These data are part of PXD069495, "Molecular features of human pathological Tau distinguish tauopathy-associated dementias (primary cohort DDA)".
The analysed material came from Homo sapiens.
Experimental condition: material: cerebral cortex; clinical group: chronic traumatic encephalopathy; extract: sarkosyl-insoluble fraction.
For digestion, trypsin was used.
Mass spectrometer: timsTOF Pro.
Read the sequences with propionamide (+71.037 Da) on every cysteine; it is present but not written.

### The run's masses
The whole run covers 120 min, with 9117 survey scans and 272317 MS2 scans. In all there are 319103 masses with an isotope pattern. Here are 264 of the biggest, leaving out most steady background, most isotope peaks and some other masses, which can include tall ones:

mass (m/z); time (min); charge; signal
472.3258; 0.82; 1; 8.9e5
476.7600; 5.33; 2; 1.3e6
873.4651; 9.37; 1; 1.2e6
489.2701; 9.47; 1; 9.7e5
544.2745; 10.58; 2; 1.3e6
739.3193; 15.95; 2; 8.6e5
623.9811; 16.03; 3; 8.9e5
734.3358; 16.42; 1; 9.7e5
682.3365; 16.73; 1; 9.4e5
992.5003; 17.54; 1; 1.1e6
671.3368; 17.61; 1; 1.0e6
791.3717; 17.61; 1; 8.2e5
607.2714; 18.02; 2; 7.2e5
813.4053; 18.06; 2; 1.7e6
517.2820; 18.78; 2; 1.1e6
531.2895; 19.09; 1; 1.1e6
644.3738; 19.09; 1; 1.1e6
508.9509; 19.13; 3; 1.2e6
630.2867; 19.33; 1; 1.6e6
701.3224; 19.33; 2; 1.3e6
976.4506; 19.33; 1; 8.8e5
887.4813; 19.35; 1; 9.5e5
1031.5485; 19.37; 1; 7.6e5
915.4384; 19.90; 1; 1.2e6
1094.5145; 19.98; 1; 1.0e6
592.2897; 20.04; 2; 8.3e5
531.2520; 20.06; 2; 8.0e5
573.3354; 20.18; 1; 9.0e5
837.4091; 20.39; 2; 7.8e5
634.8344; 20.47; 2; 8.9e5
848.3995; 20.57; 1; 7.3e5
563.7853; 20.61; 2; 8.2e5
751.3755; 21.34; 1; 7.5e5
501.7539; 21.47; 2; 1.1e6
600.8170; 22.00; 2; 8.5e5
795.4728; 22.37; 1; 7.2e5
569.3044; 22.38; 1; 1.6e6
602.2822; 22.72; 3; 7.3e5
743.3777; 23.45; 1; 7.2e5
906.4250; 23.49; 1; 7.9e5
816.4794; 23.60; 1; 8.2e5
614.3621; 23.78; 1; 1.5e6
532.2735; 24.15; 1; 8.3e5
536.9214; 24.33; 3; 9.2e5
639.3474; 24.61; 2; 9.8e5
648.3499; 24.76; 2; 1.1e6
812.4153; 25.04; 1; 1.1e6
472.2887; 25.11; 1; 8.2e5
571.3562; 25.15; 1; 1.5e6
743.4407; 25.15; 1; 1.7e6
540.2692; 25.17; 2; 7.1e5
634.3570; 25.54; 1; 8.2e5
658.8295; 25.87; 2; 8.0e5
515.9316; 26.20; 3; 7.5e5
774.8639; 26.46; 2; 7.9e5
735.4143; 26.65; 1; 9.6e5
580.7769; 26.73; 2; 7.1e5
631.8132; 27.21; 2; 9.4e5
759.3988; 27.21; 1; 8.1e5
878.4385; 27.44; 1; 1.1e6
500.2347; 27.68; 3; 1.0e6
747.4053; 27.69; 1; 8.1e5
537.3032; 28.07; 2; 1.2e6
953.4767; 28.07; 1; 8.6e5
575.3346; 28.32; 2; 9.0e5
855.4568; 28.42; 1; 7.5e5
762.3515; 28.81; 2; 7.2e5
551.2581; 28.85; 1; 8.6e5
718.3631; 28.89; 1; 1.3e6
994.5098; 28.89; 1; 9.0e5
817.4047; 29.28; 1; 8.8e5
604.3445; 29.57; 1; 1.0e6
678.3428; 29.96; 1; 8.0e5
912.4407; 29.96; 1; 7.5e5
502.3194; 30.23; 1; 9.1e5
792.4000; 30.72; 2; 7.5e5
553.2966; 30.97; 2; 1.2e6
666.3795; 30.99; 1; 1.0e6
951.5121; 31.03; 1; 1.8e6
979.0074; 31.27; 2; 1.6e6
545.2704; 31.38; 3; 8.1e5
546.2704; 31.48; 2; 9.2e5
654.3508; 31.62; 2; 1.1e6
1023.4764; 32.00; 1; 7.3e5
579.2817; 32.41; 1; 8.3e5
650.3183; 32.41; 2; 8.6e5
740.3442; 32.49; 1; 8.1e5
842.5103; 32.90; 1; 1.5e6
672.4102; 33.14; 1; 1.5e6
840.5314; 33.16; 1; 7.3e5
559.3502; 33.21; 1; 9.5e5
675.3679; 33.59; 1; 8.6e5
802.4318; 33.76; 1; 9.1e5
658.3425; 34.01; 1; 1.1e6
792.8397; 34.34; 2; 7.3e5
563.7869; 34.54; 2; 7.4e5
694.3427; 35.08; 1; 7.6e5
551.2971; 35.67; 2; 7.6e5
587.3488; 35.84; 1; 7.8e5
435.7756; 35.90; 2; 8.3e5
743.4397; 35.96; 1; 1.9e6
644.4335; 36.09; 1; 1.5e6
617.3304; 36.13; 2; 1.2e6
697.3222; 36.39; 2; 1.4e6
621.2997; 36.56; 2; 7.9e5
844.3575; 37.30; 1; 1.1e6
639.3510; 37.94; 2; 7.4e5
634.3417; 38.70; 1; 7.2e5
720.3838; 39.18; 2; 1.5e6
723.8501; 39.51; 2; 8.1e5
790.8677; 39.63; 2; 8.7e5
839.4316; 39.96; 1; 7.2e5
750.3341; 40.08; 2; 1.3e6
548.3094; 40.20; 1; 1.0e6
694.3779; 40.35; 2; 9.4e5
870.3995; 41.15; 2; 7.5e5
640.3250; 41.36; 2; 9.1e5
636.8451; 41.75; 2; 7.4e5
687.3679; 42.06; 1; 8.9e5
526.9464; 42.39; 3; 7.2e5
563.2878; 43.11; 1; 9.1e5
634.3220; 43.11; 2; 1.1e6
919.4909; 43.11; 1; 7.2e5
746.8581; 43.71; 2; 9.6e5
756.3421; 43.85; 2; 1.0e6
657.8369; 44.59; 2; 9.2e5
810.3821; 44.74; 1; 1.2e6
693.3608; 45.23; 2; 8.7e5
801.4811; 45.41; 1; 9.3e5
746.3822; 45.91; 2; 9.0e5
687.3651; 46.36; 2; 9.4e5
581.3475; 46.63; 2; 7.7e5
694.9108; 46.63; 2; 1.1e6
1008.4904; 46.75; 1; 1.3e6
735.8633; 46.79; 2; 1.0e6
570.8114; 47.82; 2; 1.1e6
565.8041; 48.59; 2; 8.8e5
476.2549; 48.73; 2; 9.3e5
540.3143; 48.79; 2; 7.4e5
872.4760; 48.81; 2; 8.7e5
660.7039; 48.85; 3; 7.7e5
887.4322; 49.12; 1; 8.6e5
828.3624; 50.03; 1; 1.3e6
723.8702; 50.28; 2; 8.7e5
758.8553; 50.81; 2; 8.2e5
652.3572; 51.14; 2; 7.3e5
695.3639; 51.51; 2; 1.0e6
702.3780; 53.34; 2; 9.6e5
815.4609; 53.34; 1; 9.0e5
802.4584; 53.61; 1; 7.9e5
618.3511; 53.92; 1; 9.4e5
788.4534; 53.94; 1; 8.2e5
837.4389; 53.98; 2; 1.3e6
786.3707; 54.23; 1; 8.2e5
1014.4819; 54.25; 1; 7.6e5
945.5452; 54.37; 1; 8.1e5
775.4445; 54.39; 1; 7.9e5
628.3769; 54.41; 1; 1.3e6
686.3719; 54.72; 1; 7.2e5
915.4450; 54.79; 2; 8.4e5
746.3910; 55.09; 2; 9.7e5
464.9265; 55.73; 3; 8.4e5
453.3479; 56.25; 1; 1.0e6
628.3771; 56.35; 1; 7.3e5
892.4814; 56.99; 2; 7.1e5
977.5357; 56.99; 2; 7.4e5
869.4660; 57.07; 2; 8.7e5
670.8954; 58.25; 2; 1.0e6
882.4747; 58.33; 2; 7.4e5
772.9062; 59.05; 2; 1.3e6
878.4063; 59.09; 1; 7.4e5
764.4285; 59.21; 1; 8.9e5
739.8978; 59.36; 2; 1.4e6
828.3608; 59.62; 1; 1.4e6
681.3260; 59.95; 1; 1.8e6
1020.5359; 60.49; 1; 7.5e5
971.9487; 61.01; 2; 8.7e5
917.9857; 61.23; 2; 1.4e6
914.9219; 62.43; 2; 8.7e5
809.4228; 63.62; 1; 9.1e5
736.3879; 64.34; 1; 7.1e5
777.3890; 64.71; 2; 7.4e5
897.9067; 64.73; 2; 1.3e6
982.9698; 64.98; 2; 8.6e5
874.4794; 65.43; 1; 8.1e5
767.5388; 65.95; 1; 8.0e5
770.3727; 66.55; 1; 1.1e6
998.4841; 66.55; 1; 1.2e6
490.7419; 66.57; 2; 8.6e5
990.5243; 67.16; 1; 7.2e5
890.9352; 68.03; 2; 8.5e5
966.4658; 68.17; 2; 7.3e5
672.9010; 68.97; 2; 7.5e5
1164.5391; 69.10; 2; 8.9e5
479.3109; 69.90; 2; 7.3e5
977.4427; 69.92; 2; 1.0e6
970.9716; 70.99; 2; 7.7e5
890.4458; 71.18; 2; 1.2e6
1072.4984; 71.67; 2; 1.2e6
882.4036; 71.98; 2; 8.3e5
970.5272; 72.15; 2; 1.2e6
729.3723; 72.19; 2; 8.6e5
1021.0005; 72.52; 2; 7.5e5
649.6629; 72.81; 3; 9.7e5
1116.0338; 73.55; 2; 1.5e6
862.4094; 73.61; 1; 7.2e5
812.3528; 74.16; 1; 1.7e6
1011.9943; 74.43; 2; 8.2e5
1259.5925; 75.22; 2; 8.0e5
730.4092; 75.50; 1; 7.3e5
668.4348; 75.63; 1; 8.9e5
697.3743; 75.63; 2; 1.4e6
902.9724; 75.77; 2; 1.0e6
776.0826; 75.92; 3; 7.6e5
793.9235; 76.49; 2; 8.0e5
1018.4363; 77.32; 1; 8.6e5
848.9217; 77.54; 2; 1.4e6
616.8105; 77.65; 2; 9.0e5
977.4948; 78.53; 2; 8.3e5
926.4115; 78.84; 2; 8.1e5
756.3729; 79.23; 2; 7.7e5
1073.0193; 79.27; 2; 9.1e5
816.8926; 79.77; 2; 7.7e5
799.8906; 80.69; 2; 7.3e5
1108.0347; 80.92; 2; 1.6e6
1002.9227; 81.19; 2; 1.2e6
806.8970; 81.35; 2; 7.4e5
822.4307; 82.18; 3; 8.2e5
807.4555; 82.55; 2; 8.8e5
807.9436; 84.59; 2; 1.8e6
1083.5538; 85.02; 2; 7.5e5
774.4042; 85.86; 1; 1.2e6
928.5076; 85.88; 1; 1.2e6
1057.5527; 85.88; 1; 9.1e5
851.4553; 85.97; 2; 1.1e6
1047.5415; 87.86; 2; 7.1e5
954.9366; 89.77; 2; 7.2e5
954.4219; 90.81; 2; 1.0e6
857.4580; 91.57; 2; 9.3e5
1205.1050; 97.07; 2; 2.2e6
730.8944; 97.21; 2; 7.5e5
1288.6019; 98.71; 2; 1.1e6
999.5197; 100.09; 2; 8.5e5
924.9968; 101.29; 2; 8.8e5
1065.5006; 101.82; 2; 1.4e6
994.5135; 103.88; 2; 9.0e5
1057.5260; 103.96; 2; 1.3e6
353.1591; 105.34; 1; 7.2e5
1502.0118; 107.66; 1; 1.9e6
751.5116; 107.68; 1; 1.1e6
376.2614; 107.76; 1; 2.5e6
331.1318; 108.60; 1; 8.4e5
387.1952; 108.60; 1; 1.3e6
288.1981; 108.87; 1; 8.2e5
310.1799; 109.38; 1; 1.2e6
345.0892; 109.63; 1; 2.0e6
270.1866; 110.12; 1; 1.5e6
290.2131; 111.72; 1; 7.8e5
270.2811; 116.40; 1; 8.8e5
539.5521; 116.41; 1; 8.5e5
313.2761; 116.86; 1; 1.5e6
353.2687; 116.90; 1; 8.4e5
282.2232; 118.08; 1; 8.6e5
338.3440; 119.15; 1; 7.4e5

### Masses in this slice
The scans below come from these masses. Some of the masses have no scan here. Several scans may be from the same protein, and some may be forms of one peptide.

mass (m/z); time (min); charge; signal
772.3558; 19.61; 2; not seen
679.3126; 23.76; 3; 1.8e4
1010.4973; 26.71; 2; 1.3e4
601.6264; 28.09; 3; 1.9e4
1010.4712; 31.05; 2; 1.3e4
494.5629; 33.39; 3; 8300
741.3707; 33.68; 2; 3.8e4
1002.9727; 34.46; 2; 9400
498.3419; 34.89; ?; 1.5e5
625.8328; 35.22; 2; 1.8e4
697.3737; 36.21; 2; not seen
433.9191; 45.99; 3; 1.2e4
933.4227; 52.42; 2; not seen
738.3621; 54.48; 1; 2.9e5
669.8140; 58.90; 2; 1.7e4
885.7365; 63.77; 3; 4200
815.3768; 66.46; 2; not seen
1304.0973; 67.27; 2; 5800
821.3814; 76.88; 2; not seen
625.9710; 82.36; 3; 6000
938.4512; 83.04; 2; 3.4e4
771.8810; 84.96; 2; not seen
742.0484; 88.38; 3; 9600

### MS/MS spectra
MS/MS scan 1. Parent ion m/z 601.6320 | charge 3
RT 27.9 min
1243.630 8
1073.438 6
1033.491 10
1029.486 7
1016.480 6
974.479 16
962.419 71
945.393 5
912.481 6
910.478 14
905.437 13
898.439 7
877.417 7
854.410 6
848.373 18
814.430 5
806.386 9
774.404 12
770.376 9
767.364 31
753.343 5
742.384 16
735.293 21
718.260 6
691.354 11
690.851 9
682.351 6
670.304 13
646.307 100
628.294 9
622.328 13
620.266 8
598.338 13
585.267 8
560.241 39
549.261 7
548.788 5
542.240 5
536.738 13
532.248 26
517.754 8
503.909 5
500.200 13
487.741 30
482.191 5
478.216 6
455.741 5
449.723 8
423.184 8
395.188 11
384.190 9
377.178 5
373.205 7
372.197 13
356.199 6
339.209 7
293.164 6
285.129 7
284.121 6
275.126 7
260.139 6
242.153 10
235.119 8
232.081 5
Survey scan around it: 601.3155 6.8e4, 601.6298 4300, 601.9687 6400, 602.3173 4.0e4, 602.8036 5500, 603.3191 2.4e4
Top hit: PGMHHPIQMKPADSEK
ID confidence: very strong
Other contenders: none
Annotated peaks: 478.216 y4+; 549.261 y5+; 275.126 y5++; 646.307 y6+; 774.404 y7+; 905.437 y8+; 1033.491 y9+; 1243.630 y11+; 622.328 y11++; 690.851 y12++; 423.184 b4+; 560.241 b5+; 770.376 b7+; 898.439 b8+; 449.723 b8++; 1029.486 b9+; 628.294 y6-H2O+; 1016.480 y9-NH3+; 682.351 y12-NH3++; 542.240 b5-H2O+; 395.188 a4+; 532.248 a5+; 742.384 a7+; 500.200 internal PADSE; 598.338 internal PIQMK; 691.354 y12++ isotope

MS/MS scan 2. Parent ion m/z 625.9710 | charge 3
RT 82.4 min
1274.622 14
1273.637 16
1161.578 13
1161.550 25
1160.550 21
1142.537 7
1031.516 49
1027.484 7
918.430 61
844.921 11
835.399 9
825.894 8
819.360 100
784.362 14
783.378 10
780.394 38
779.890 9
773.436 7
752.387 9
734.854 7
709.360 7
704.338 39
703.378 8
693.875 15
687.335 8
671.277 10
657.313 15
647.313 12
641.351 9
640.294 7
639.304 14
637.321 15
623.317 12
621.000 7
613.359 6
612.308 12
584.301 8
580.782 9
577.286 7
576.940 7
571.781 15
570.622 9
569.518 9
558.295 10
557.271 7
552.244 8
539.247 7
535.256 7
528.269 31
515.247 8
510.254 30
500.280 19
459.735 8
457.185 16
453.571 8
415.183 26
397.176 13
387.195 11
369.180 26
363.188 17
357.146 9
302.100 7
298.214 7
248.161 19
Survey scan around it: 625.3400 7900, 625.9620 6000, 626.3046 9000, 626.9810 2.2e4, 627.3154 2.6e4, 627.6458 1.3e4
Top hit: STEGDILELVDGHFDTK
ID confidence: very strong
Other contenders: none
Annotated peaks: 248.161 y2+; 363.188 y3+; 510.254 y4+; 647.313 y5+; 704.338 y6+; 819.360 y7+; 918.430 y8+; 1031.516 y9+; 1160.550 y10+; 580.782 y10++; 1273.637 y11+; 637.321 y11++; 693.875 y12++; 779.890 y14++; 1142.537 y10-H2O+; 571.781 y10-H2O++; 835.399 y15-H2O++; 357.146 b4-H2O+; 302.100 internal EGD; 415.183 internal EGDI; 457.185 internal DGHF; 1161.550 y10+ isotope

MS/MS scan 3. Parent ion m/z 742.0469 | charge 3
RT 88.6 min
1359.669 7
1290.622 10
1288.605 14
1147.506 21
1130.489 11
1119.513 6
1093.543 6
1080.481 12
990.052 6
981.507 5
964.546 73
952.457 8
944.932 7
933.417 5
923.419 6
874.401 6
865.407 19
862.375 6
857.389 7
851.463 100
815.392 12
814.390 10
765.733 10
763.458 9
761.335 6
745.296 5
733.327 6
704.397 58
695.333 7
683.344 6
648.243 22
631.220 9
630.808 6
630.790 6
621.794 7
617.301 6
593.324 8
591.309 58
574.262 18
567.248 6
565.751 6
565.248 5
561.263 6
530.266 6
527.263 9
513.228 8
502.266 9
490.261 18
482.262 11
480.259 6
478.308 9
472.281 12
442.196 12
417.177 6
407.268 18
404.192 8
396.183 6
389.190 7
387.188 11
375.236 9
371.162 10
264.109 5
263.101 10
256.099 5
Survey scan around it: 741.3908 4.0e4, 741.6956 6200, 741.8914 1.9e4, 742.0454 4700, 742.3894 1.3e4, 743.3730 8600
Top hit: IADSIGCSTNNILFLTDVTR
ID confidence: strong
Other contenders: none
Annotated peaks: 375.236 y3+; 490.261 y4+; 591.309 y5+; 704.397 y6+; 851.463 y7+; 964.546 y8+; 387.188 b4+; 1147.506 b11+; 482.262 b5-H2O+; 1130.489 b11-NH3+; 1119.513 a11+

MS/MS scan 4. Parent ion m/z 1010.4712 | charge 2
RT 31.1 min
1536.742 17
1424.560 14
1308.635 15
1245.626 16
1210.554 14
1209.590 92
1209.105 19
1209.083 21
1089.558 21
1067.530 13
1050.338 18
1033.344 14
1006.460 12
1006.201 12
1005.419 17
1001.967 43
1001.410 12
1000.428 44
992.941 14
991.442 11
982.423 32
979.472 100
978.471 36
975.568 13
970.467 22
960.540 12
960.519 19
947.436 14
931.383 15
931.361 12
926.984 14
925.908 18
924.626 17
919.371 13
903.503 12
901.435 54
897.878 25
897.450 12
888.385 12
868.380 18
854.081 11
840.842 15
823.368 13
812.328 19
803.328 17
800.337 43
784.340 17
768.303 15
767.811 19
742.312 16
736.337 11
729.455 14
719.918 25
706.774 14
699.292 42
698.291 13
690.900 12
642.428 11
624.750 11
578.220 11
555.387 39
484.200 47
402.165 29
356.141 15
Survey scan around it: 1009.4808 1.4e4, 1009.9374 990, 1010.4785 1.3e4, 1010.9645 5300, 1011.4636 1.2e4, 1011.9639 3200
Top hit: AM(ox)HQSQTMEGCSSPIVVK
ID confidence: very strong
Other contenders: none
Annotated peaks: 555.387 y5+; 642.428 y6+; 729.455 y7+; 903.503 y8+; 960.519 y9+; 1089.558 y10+; 1536.742 y14+; 901.435 y16++; 356.141 b3+; 484.200 b4+; 699.292 b6+; 800.337 b7+; 931.383 b8+; 736.337 b7-CH4SO+; 978.471 precursor-CH4SO++; 1001.967 precursor-NH3++

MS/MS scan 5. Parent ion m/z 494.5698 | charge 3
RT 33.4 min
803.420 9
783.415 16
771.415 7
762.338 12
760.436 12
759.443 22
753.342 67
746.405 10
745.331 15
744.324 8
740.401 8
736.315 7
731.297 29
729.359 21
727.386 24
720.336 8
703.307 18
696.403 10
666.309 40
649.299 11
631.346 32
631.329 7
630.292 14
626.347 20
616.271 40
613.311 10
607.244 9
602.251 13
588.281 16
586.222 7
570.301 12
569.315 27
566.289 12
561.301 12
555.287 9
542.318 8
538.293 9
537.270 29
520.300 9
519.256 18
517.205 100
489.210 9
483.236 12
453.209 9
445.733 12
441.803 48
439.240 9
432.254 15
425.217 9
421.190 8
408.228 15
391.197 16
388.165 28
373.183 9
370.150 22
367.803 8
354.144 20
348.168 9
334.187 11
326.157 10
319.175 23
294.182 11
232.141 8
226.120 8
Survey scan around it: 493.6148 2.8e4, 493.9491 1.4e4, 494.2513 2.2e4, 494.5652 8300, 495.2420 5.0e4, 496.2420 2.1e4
Top hit: YSHEVLSEENFK
ID confidence: very strong
Other contenders: none
Annotated peaks: 294.182 y2+; 408.228 y3+; 537.270 y4+; 666.309 y5+; 753.342 y6+; 388.165 b3+; 517.205 b4+; 616.271 b5+; 729.359 b6+; 391.197 y3-NH3+; 519.256 y4-H2O+; 736.315 y6-NH3+; 370.150 b3-H2O+; 489.210 a4+; 588.281 a5+; 354.144 internal SHE; 453.209 internal SHEV

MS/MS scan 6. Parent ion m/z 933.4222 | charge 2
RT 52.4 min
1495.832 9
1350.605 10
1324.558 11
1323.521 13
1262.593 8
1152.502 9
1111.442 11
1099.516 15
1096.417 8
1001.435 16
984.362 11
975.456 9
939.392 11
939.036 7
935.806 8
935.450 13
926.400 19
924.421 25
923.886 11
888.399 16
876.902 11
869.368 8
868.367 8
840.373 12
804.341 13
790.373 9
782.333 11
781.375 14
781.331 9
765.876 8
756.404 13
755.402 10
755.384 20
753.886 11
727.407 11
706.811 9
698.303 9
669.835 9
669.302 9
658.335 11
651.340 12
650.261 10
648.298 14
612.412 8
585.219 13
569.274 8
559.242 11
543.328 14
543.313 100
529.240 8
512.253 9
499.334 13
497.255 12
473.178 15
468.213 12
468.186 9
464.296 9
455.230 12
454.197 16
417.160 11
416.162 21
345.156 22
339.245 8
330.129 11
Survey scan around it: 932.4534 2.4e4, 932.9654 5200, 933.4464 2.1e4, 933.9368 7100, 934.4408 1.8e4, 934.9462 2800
Top hit: (+26)-M(ox)NGALDHSDQPDPDAIK
ID confidence: weak
Other contenders: none
Annotated peaks: 543.313 y5+; 658.335 y6+; 755.402 y7+; 669.302 y12++; 416.162 b4+; 529.240 b5+; 781.331 b7+; 868.367 b8+; 1111.442 b10+; 1323.521 b12+; 781.375 y15-NH3++; 924.421 precursor-H2O++; 468.186 internal HSDQ; 869.368 b8+ isotope

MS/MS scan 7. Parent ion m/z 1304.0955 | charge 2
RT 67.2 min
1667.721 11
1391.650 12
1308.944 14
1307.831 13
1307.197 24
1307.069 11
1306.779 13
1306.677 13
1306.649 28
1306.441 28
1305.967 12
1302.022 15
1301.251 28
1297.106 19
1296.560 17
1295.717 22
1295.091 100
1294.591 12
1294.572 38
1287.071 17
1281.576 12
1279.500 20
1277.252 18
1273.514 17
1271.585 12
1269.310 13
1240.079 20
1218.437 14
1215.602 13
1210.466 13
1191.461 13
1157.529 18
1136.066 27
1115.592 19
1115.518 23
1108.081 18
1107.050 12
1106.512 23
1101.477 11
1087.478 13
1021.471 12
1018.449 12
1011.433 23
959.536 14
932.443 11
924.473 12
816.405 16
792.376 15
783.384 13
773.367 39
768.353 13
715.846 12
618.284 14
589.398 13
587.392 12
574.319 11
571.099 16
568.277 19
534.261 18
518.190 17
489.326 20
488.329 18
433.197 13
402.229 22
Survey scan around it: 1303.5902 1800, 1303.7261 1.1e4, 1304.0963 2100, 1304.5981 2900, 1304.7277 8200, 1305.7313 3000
Top hit: EYLQTHWEEEECQ(deam)QDVSLLR
ID confidence: very weak
Other contenders: EYLQTHWEEEECQQ(deam)DVSLLR [very weak]; QHTVICSEHFRPECFSAFGNR [very weak]
Annotated peaks, assuming the first: 488.329 y4+; 587.392 y5+; 1391.650 y11+; 1101.477 y17++; 534.261 b4+; 1087.478 b8+; 618.284 b5-NH3+; 1295.091 precursor-H2O++

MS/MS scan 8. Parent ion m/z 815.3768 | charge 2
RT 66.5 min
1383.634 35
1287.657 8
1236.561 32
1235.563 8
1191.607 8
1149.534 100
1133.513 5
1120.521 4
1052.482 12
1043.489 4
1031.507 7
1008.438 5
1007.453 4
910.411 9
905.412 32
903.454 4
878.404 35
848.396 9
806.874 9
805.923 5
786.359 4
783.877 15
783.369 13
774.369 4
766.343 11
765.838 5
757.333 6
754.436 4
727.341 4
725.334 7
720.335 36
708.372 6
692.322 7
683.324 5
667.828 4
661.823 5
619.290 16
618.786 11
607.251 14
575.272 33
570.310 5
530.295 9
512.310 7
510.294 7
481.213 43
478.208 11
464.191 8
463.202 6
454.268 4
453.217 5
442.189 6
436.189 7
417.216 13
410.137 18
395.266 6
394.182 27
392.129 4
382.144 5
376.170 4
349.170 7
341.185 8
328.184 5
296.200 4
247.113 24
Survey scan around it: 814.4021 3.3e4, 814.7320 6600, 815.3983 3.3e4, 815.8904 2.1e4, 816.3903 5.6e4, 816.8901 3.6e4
Top hit: VM(ox)FSPFGQIEECR
ID confidence: very strong
Other contenders: none
Annotated peaks: 349.170 y2+; 478.208 y3+; 607.251 y4+; 720.335 y5+; 848.396 y6+; 905.412 y7+; 453.217 y7++; 1052.482 y8+; 1149.534 y9+; 575.272 y9++; 1236.561 y10+; 618.786 y10++; 1383.634 y11+; 692.322 y11++; 765.838 y12++; 247.113 b2+; 394.182 b3+; 481.213 b4+; 725.334 b6+; 910.411 b8+; 683.324 y11-H2O++; 757.333 y12-NH3++; 376.170 b3-H2O+; 417.216 b4-CH4SO+; 463.202 b4-H2O+; 783.369 precursor-CH4SO++; 382.144 internal M(ox)FS; 619.290 y10++ isotope; 783.877 precursor-CH4SO++ isotope

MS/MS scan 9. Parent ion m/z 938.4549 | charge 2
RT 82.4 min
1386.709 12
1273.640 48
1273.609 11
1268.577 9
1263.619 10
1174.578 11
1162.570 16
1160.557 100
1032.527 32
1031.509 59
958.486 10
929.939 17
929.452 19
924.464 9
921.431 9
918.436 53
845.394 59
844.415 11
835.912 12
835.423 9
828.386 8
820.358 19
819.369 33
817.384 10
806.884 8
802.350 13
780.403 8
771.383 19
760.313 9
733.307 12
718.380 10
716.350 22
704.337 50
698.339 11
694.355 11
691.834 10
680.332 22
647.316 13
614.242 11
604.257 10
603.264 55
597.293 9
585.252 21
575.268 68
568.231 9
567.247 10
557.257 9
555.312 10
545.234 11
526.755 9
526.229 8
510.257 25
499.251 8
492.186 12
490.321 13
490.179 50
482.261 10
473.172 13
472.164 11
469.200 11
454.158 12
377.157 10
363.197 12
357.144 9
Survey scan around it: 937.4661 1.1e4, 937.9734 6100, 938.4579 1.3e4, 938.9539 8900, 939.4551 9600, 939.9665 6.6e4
Same neutral mass as scan 2, at another charge and at about the same time. Recurring here: that scan's y4+, y5+, y6+, y7+, y8+, y9+, y10+ and y11+.
Top hit: STEGDILELVDGHFDTK
ID confidence: very strong
Other contenders: none
Annotated peaks: 510.257 y4+; 647.316 y5+; 704.337 y6+; 819.369 y7+; 918.436 y8+; 1031.509 y9+; 1160.557 y10+; 1273.640 y11+; 844.415 y15++; 490.179 b5+; 603.264 b6+; 716.350 b7+; 845.394 b8+; 958.486 b9+; 802.350 y7-NH3+; 771.383 y14-NH3++; 835.912 y15-NH3++; 357.144 b4-H2O+; 472.164 b5-H2O+; 585.252 b6-H2O+; 698.339 b7-H2O+; 575.268 a6+; 929.452 precursor-H2O++; 929.939 precursor-NH3++

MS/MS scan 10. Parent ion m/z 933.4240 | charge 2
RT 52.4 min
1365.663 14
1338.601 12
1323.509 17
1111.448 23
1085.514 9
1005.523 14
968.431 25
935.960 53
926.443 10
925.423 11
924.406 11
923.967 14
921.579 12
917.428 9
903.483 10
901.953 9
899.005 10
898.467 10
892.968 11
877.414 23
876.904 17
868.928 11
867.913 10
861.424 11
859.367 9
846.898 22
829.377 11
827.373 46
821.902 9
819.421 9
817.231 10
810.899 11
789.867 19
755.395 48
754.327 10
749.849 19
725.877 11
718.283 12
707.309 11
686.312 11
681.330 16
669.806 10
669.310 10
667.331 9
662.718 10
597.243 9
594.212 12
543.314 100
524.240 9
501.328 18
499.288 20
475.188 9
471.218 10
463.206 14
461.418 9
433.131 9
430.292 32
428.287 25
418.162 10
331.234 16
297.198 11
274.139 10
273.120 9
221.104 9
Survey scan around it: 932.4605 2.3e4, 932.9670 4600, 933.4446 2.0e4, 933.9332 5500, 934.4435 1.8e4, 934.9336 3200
Top hit: (+26)-M(ox)NGALDHSDQPDPDAIK
ID confidence: weak
Other contenders: none
Annotated peaks: 331.234 y3+; 543.314 y5+; 755.395 y7+; 1085.514 y10+; 669.310 y12++; 789.867 y15++; 846.898 y16++; 1111.448 b10+; 1323.509 b12+; 924.406 precursor-H2O++; 669.806 y12++ isotope

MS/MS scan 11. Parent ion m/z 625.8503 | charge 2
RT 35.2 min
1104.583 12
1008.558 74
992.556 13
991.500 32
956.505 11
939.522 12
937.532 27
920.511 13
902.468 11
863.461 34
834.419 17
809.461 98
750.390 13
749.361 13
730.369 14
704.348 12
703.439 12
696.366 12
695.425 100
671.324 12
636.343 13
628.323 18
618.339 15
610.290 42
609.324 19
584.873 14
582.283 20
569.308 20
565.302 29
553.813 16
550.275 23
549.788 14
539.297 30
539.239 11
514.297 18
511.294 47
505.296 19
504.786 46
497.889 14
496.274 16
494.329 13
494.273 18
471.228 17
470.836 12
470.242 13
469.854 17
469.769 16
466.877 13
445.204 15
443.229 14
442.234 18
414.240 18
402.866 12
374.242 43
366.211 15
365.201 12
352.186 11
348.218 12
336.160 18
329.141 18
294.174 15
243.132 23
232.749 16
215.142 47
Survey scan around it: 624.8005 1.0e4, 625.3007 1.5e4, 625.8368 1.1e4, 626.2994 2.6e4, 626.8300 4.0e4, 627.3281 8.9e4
Top hit: LEAQNALHNIK
ID confidence: very strong
Other contenders: none
Annotated peaks: 374.242 y3+; 511.294 y4+; 695.425 y6+; 348.218 y6++; 809.461 y7+; 937.532 y8+; 1008.558 y9+; 504.786 y9++; 569.308 y10++; 243.132 b2+; 442.234 b4+; 991.500 b9+; 1104.583 b10+; 494.273 y4-NH3+; 920.511 y8-NH3+; 496.274 y9-NH3++; 539.239 b5-NH3+; 610.290 b6-NH3+; 215.142 a2+; 414.240 a4+

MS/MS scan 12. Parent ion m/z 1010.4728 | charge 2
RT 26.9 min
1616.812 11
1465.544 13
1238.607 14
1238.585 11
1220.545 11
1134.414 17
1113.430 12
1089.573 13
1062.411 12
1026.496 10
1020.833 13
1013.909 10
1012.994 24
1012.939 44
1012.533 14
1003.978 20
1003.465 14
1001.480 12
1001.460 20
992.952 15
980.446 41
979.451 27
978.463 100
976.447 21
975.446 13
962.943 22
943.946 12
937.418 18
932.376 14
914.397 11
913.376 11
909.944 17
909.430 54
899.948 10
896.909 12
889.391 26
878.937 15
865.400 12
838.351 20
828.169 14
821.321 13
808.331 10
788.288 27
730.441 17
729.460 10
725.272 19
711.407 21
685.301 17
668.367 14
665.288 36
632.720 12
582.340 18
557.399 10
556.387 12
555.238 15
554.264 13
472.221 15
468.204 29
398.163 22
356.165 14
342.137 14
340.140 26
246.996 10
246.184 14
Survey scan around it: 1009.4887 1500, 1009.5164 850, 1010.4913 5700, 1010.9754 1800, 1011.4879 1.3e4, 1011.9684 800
Top hit: AMHQSQTM(ox)EGCSSPIVVK
ID confidence: very strong
Other contenders: none
Annotated peaks: 246.184 y2+; 729.460 y7+; 1089.573 y10+; 909.430 y16++; 340.140 b3+; 468.204 b4+; 555.238 b5+; 1465.544 b13+; 838.351 b15++; 937.418 b17++; 1616.812 y15-CH4SO+; 665.288 b6-H2O+; 913.376 b8-H2O+; 1001.460 precursor-H2O++

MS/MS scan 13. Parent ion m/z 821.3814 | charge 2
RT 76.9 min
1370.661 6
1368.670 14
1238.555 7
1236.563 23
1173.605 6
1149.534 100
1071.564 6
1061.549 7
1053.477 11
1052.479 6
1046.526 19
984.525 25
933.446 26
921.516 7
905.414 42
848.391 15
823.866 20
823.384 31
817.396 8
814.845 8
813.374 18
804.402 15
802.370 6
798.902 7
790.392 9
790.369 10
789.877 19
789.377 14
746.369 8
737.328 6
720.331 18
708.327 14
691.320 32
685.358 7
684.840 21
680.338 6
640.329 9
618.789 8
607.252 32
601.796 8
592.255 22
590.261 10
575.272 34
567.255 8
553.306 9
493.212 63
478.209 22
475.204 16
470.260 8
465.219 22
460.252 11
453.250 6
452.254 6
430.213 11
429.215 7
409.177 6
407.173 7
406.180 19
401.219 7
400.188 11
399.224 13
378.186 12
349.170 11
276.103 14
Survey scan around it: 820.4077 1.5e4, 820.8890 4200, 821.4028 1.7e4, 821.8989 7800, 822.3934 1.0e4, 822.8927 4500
Compared with scan 8, the neutral mass is about 12.01 Da heavier. Recurring here: that scan's y5+, y6+, y7+, y8+, y9+, y9++, y10+ and y10++. Shifted by that mass: scan 8's b3+ to 406.180, b4+ to 493.212, b6+ to 737.328.
Top hit: (fo)-VMFSPFGQIEECR
ID confidence: strong
Other contenders: none
Annotated peaks: 349.170 y2+; 478.209 y3+; 607.252 y4+; 720.331 y5+; 848.391 y6+; 905.414 y7+; 1052.479 y8+; 1149.534 y9+; 575.272 y9++; 1236.563 y10+; 618.789 y10++; 406.180 b3+; 493.212 b4+; 590.261 b5+; 737.328 b6+; 475.204 b4-H2O+; 378.186 a3+; 465.219 a4+

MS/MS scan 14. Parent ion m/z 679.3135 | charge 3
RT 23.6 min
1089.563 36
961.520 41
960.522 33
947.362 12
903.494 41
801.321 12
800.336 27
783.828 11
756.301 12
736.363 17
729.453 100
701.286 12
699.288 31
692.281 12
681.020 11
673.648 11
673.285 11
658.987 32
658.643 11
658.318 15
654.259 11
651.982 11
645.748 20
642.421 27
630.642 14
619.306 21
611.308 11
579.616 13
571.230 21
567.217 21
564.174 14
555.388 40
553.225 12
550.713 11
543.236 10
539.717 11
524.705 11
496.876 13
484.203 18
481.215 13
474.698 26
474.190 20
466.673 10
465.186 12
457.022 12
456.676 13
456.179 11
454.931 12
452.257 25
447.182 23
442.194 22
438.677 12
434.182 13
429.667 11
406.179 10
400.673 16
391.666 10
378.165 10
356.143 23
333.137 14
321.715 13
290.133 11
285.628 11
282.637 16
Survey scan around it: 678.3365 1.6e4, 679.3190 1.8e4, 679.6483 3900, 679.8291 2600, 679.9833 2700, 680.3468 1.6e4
Compared with scan 12, this peptide measures about 15.99 Da heavier. Recurring here: scan 12's y7+ and y10+. Shifted by that mass: scan 12's b4+ to 484.203, b5+ to 571.230.
Top hit: AM(ox)HQSQTM(ox)EGCSSPIVVK
ID confidence: very strong
Other contenders: none
Annotated peaks: 555.388 y5+; 642.421 y6+; 321.715 y6++; 729.453 y7+; 903.494 y8+; 452.257 y8++; 960.522 y9+; 1089.563 y10+; 356.143 b3+; 484.203 b4+; 571.230 b5+; 699.288 b6+; 800.336 b7+; 400.673 b7++; 947.362 b8+; 474.190 b8++; 567.217 b10++; 553.225 b5-H2O+; 391.666 b7-H2O++; 465.186 b8-H2O++; 543.236 a5+; 673.648 precursor-NH3+++; 481.215 internal HQSQ

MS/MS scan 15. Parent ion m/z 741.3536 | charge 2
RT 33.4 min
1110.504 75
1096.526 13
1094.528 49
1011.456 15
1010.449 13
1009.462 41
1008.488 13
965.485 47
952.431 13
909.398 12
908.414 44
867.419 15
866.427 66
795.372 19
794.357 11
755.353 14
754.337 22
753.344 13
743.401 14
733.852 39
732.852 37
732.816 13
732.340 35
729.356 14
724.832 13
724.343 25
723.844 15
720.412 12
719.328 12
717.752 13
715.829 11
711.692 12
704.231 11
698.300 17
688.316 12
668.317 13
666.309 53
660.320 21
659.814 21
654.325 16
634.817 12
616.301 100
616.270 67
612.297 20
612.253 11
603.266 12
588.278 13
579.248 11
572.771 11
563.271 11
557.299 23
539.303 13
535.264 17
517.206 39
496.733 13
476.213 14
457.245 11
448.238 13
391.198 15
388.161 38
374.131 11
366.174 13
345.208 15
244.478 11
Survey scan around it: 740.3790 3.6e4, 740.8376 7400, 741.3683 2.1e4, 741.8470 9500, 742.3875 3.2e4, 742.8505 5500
The same neutral mass as scan 5, at another charge and at about the same time. Shared peaks include that scan's b3+, b4+, b5+, b6+, y5+ and y6+.
Top hit: YSHEVLSEENFK
ID confidence: very strong
Other contenders: none
Annotated peaks: 666.309 y5+; 753.344 y6+; 866.427 y7+; 965.485 y8+; 1094.528 y9+; 616.301 y10++; 659.814 y11++; 388.161 b3+; 517.206 b4+; 616.270 b5+; 729.356 b6+; 391.198 y3-NH3+; 588.278 a5+; 732.340 precursor-H2O++; 366.174 internal HEV; 660.320 y11++ isotope

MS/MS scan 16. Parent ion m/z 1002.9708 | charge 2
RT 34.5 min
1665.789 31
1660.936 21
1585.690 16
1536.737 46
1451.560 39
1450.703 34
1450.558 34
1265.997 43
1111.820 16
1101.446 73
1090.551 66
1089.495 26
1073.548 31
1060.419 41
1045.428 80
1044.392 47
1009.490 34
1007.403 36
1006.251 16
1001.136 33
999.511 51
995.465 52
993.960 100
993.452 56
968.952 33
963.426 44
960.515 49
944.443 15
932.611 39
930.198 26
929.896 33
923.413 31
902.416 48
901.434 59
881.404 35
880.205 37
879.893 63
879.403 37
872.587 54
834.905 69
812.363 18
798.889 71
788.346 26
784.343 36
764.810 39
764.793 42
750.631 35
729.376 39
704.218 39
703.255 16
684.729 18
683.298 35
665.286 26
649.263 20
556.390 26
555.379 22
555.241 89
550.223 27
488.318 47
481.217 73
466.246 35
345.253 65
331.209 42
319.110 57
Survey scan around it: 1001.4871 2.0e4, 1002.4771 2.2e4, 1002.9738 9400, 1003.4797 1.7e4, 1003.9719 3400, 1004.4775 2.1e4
Top hit: no confident match

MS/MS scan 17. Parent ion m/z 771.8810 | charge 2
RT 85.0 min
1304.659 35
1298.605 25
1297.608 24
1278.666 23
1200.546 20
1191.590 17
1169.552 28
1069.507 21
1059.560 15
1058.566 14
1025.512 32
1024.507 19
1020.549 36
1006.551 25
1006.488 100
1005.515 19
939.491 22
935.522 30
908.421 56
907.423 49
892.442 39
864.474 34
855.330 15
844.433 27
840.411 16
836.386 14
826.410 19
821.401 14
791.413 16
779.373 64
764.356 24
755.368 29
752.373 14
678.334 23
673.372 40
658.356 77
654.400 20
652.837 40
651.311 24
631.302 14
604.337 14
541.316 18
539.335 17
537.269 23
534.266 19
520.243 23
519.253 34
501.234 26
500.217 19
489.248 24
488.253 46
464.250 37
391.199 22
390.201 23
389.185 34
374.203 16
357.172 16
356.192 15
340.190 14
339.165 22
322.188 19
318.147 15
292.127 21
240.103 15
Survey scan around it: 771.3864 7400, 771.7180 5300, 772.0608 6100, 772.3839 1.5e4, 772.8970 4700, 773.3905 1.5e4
Top hit: ELFEPYGAVYQIN
ID confidence: very strong
Other contenders: none
Annotated peaks: 374.203 y3+; 537.269 y4+; 1024.507 y9+; 390.201 b3+; 519.253 b4+; 779.373 b6+; 836.386 b7+; 907.423 b8+; 1006.488 b9+; 1169.552 b10+; 1297.608 b11+; 356.192 y3-H2O+; 357.172 y3-NH3+; 520.243 y4-NH3+; 501.234 b4-H2O+; 292.127 internal YGA; 318.147 internal PYG; 389.185 internal PYGA; 391.199 internal VYQ; 488.253 internal PYGAV; 651.311 internal PYGAVY; 908.421 b8+ isotope; 1298.605 b11+ isotope

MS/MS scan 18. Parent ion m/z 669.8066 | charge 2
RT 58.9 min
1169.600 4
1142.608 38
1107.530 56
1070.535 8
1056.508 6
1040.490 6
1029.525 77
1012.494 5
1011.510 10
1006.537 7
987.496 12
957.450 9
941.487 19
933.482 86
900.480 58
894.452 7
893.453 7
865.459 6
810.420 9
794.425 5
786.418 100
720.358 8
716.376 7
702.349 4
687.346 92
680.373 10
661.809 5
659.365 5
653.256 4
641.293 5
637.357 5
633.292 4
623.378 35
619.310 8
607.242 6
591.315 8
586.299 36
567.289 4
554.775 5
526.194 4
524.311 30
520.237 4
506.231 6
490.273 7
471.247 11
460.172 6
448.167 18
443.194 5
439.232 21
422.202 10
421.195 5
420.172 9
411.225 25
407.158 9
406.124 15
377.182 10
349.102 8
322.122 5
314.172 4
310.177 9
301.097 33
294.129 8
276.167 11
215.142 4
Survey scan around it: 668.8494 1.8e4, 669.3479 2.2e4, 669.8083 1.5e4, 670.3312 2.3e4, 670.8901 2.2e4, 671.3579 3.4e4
Top hit: GCCFVTFYTR
ID confidence: very strong
Other contenders: none
Annotated peaks: 276.167 y2+; 439.232 y3+; 586.299 y4+; 687.346 y5+; 786.418 y6+; 933.482 y7+; 1107.530 y8+; 641.293 y9++; 406.124 b3+; 422.202 y3-NH3+; 294.129 internal CF-CO; 322.122 internal CF; 349.102 internal CC

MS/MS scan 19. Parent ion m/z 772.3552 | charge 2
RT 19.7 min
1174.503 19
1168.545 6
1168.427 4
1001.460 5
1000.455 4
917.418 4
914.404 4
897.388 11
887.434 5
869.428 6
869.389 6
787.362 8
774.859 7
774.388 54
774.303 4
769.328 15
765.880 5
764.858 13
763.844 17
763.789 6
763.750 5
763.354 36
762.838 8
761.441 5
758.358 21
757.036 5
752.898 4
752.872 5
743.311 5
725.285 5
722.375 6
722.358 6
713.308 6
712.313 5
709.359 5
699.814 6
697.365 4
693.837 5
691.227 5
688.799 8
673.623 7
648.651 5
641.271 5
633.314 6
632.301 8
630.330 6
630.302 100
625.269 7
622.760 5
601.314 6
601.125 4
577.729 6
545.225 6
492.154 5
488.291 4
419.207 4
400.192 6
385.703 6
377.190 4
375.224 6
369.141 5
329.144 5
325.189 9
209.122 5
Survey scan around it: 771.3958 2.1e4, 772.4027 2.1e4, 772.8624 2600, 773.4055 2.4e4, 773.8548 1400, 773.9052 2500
Top hit: QQICNQQPPCSR
ID confidence: strong
Other contenders: none
Annotated peaks: 630.302 y5+; 758.358 y6+; 1000.455 y8+; 1174.503 y9+; 914.404 b7+; 869.389 y7-NH3+; 699.814 y11-NH3++; 641.271 b5-NH3+; 769.328 b6-NH3+; 897.388 b7-NH3+; 763.354 precursor-H2O++; 763.844 precursor-NH3++; 1001.460 y8+ isotope

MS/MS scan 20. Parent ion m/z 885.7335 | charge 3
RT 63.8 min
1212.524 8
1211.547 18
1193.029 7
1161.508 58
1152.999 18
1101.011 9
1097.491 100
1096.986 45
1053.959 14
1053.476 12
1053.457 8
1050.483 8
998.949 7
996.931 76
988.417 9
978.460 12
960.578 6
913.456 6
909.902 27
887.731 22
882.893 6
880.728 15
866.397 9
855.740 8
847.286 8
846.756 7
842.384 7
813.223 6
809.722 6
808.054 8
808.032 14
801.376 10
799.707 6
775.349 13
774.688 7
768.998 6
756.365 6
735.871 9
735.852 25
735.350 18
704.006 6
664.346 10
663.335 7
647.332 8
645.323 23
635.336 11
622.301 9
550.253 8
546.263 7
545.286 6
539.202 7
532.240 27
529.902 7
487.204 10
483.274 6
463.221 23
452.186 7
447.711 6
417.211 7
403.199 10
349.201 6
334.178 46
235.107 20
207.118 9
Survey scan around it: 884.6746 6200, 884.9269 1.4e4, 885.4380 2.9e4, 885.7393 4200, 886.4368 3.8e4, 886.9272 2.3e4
Top hit: AYVESICSNNFDSFLHETHENK
ID confidence: strong
Other contenders: none
Annotated peaks: 447.711 y7++; 866.397 y14++; 909.902 y15++; 996.931 y16++; 1053.476 y17++; 1096.986 y18++; 1161.508 y19++; 235.107 b2+; 334.178 b3+; 463.221 b4+; 550.253 b5+; 663.335 b6+; 988.417 y16-NH3++; 1152.999 y19-NH3++; 532.240 b5-H2O+; 645.323 b6-H2O+; 1097.491 y18++ isotope

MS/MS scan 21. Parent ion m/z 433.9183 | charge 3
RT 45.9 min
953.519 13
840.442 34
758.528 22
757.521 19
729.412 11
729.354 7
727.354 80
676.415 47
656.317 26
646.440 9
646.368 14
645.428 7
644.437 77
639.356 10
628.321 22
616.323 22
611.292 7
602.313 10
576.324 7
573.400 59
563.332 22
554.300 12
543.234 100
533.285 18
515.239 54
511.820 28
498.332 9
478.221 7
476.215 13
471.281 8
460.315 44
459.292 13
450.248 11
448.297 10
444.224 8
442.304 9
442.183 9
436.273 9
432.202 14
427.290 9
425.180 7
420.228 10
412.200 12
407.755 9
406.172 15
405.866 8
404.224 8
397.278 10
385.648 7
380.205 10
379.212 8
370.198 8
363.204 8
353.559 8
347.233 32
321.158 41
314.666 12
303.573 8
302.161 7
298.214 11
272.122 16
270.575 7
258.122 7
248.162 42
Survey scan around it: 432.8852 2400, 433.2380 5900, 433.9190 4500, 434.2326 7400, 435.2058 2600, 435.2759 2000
Top hit: LMANPEALKILS
ID confidence: weak
Other contenders: none
Annotated peaks: 460.315 y4+; 573.400 y5+; 644.437 y6+; 656.317 b6+; 727.354 b7+; 840.442 b8+; 442.304 y4-H2O+; 412.200 b4-H2O+; 628.321 a6+

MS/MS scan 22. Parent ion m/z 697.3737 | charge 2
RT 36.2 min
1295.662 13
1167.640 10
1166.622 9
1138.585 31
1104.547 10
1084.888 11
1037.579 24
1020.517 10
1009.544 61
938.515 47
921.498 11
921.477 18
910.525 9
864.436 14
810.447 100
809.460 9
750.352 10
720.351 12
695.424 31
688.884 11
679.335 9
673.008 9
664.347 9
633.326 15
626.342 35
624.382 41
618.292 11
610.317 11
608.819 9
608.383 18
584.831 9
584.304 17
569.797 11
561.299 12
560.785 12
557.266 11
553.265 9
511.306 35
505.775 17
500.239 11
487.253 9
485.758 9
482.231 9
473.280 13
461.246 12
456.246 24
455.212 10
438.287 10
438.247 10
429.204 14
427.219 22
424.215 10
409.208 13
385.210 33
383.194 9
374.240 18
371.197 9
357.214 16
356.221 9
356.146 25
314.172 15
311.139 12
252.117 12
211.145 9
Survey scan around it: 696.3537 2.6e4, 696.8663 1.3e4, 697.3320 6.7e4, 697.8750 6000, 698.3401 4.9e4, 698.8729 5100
Relative to scan 11, the neutral mass is about 143.05 Da heavier. The peaks in common include that scan's y3+, y4+ and y6+.
Top hit: AALEAQN(deam)ALHNIK
ID confidence: very strong
Other contenders: none
Annotated peaks: 374.240 y3+; 511.306 y4+; 624.382 y5+; 695.424 y6+; 810.447 y7+; 938.515 y8+; 1009.544 y9+; 1138.585 y10+; 569.797 y10++; 626.342 y11++; 385.210 b4+; 456.246 b5+; 584.304 b6+; 1020.517 b10+; 357.214 y3-NH3+; 921.477 y8-NH3+; 461.246 y8-NH3++; 560.785 y10-H2O++; 314.172 internal ALE

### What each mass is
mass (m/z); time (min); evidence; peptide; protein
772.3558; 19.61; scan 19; QQICNQQPPCSR; ZC3HAV1
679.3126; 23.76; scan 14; AM(ox)HQSQTM(ox)EGCSSPIVVK; CELF2
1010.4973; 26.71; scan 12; AMHQSQTM(ox)EGCSSPIVVK; CELF2
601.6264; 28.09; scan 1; PGMHHPIQMKPADSEK; CELF2 (or a close relative)
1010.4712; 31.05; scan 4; AM(ox)HQSQTMEGCSSPIVVK; CELF2
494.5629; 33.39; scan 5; YSHEVLSEENFK; ZC3HAV1
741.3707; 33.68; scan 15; YSHEVLSEENFK; ZC3HAV1
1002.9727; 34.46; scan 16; not assigned; -
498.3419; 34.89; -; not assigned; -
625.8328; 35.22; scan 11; LEAQNALHNIK; CELF2
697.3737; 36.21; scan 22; AALEAQN(deam)ALHNIK; CELF2
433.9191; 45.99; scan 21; LMANPEALKILS (only a guess); GBP1, if the peptide is right
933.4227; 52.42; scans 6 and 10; (+26)-M(ox)NGALDHSDQPDPDAIK (only a guess); CELF2, if the peptide is right
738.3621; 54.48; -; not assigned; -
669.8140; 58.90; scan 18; GCCFVTFYTR; CELF2 (or a close relative)
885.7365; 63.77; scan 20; AYVESICSNNFDSFLHETHENK; ZC3HAV1
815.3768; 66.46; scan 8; VM(ox)FSPFGQIEECR; CELF2
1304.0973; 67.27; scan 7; EYLQTHWEEEECQ(deam)QDVSLLR (only a guess); ENOPH1, if the peptide is right
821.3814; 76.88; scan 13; (fo)-VMFSPFGQIEECR; CELF2
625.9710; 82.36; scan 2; STEGDILELVDGHFDTK; ENOPH1
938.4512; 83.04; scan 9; STEGDILELVDGHFDTK; ENOPH1
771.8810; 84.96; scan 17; ELFEPYGAVYQIN; CELF2
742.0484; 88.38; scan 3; IADSIGCSTNNILFLTDVTR; ENOPH1

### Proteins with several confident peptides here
- Scans 1, 4, 8, 11, 12, 13, 14, 17, 18 and 22: 7 peptides of CUGBP Elav-like family member 2 (CELF2, O95319). These scans cover residues 58-70, 84-93, 95-107, 110-125, 150-162 and 191-208 of its 508 residues. 2 of the peptides could also come from a close relative. Scans 6 and 10 may belong here too.
- Scans 2, 3 and 9: 2 peptides of Enolase-phosphatase E1 (ENOPH1, Q9UHY7). These scans cover residues 167-183 and 196-215 of its 261 residues. Scan 7 may belong here too.
- Scans 5, 15, 19 and 20: 3 peptides of Zinc finger CCCH-type antiviral protein 1 (ZC3HAV1, Q7Z2W4). These scans cover residues 108-119, 159-170 and 792-813 of its 902 residues.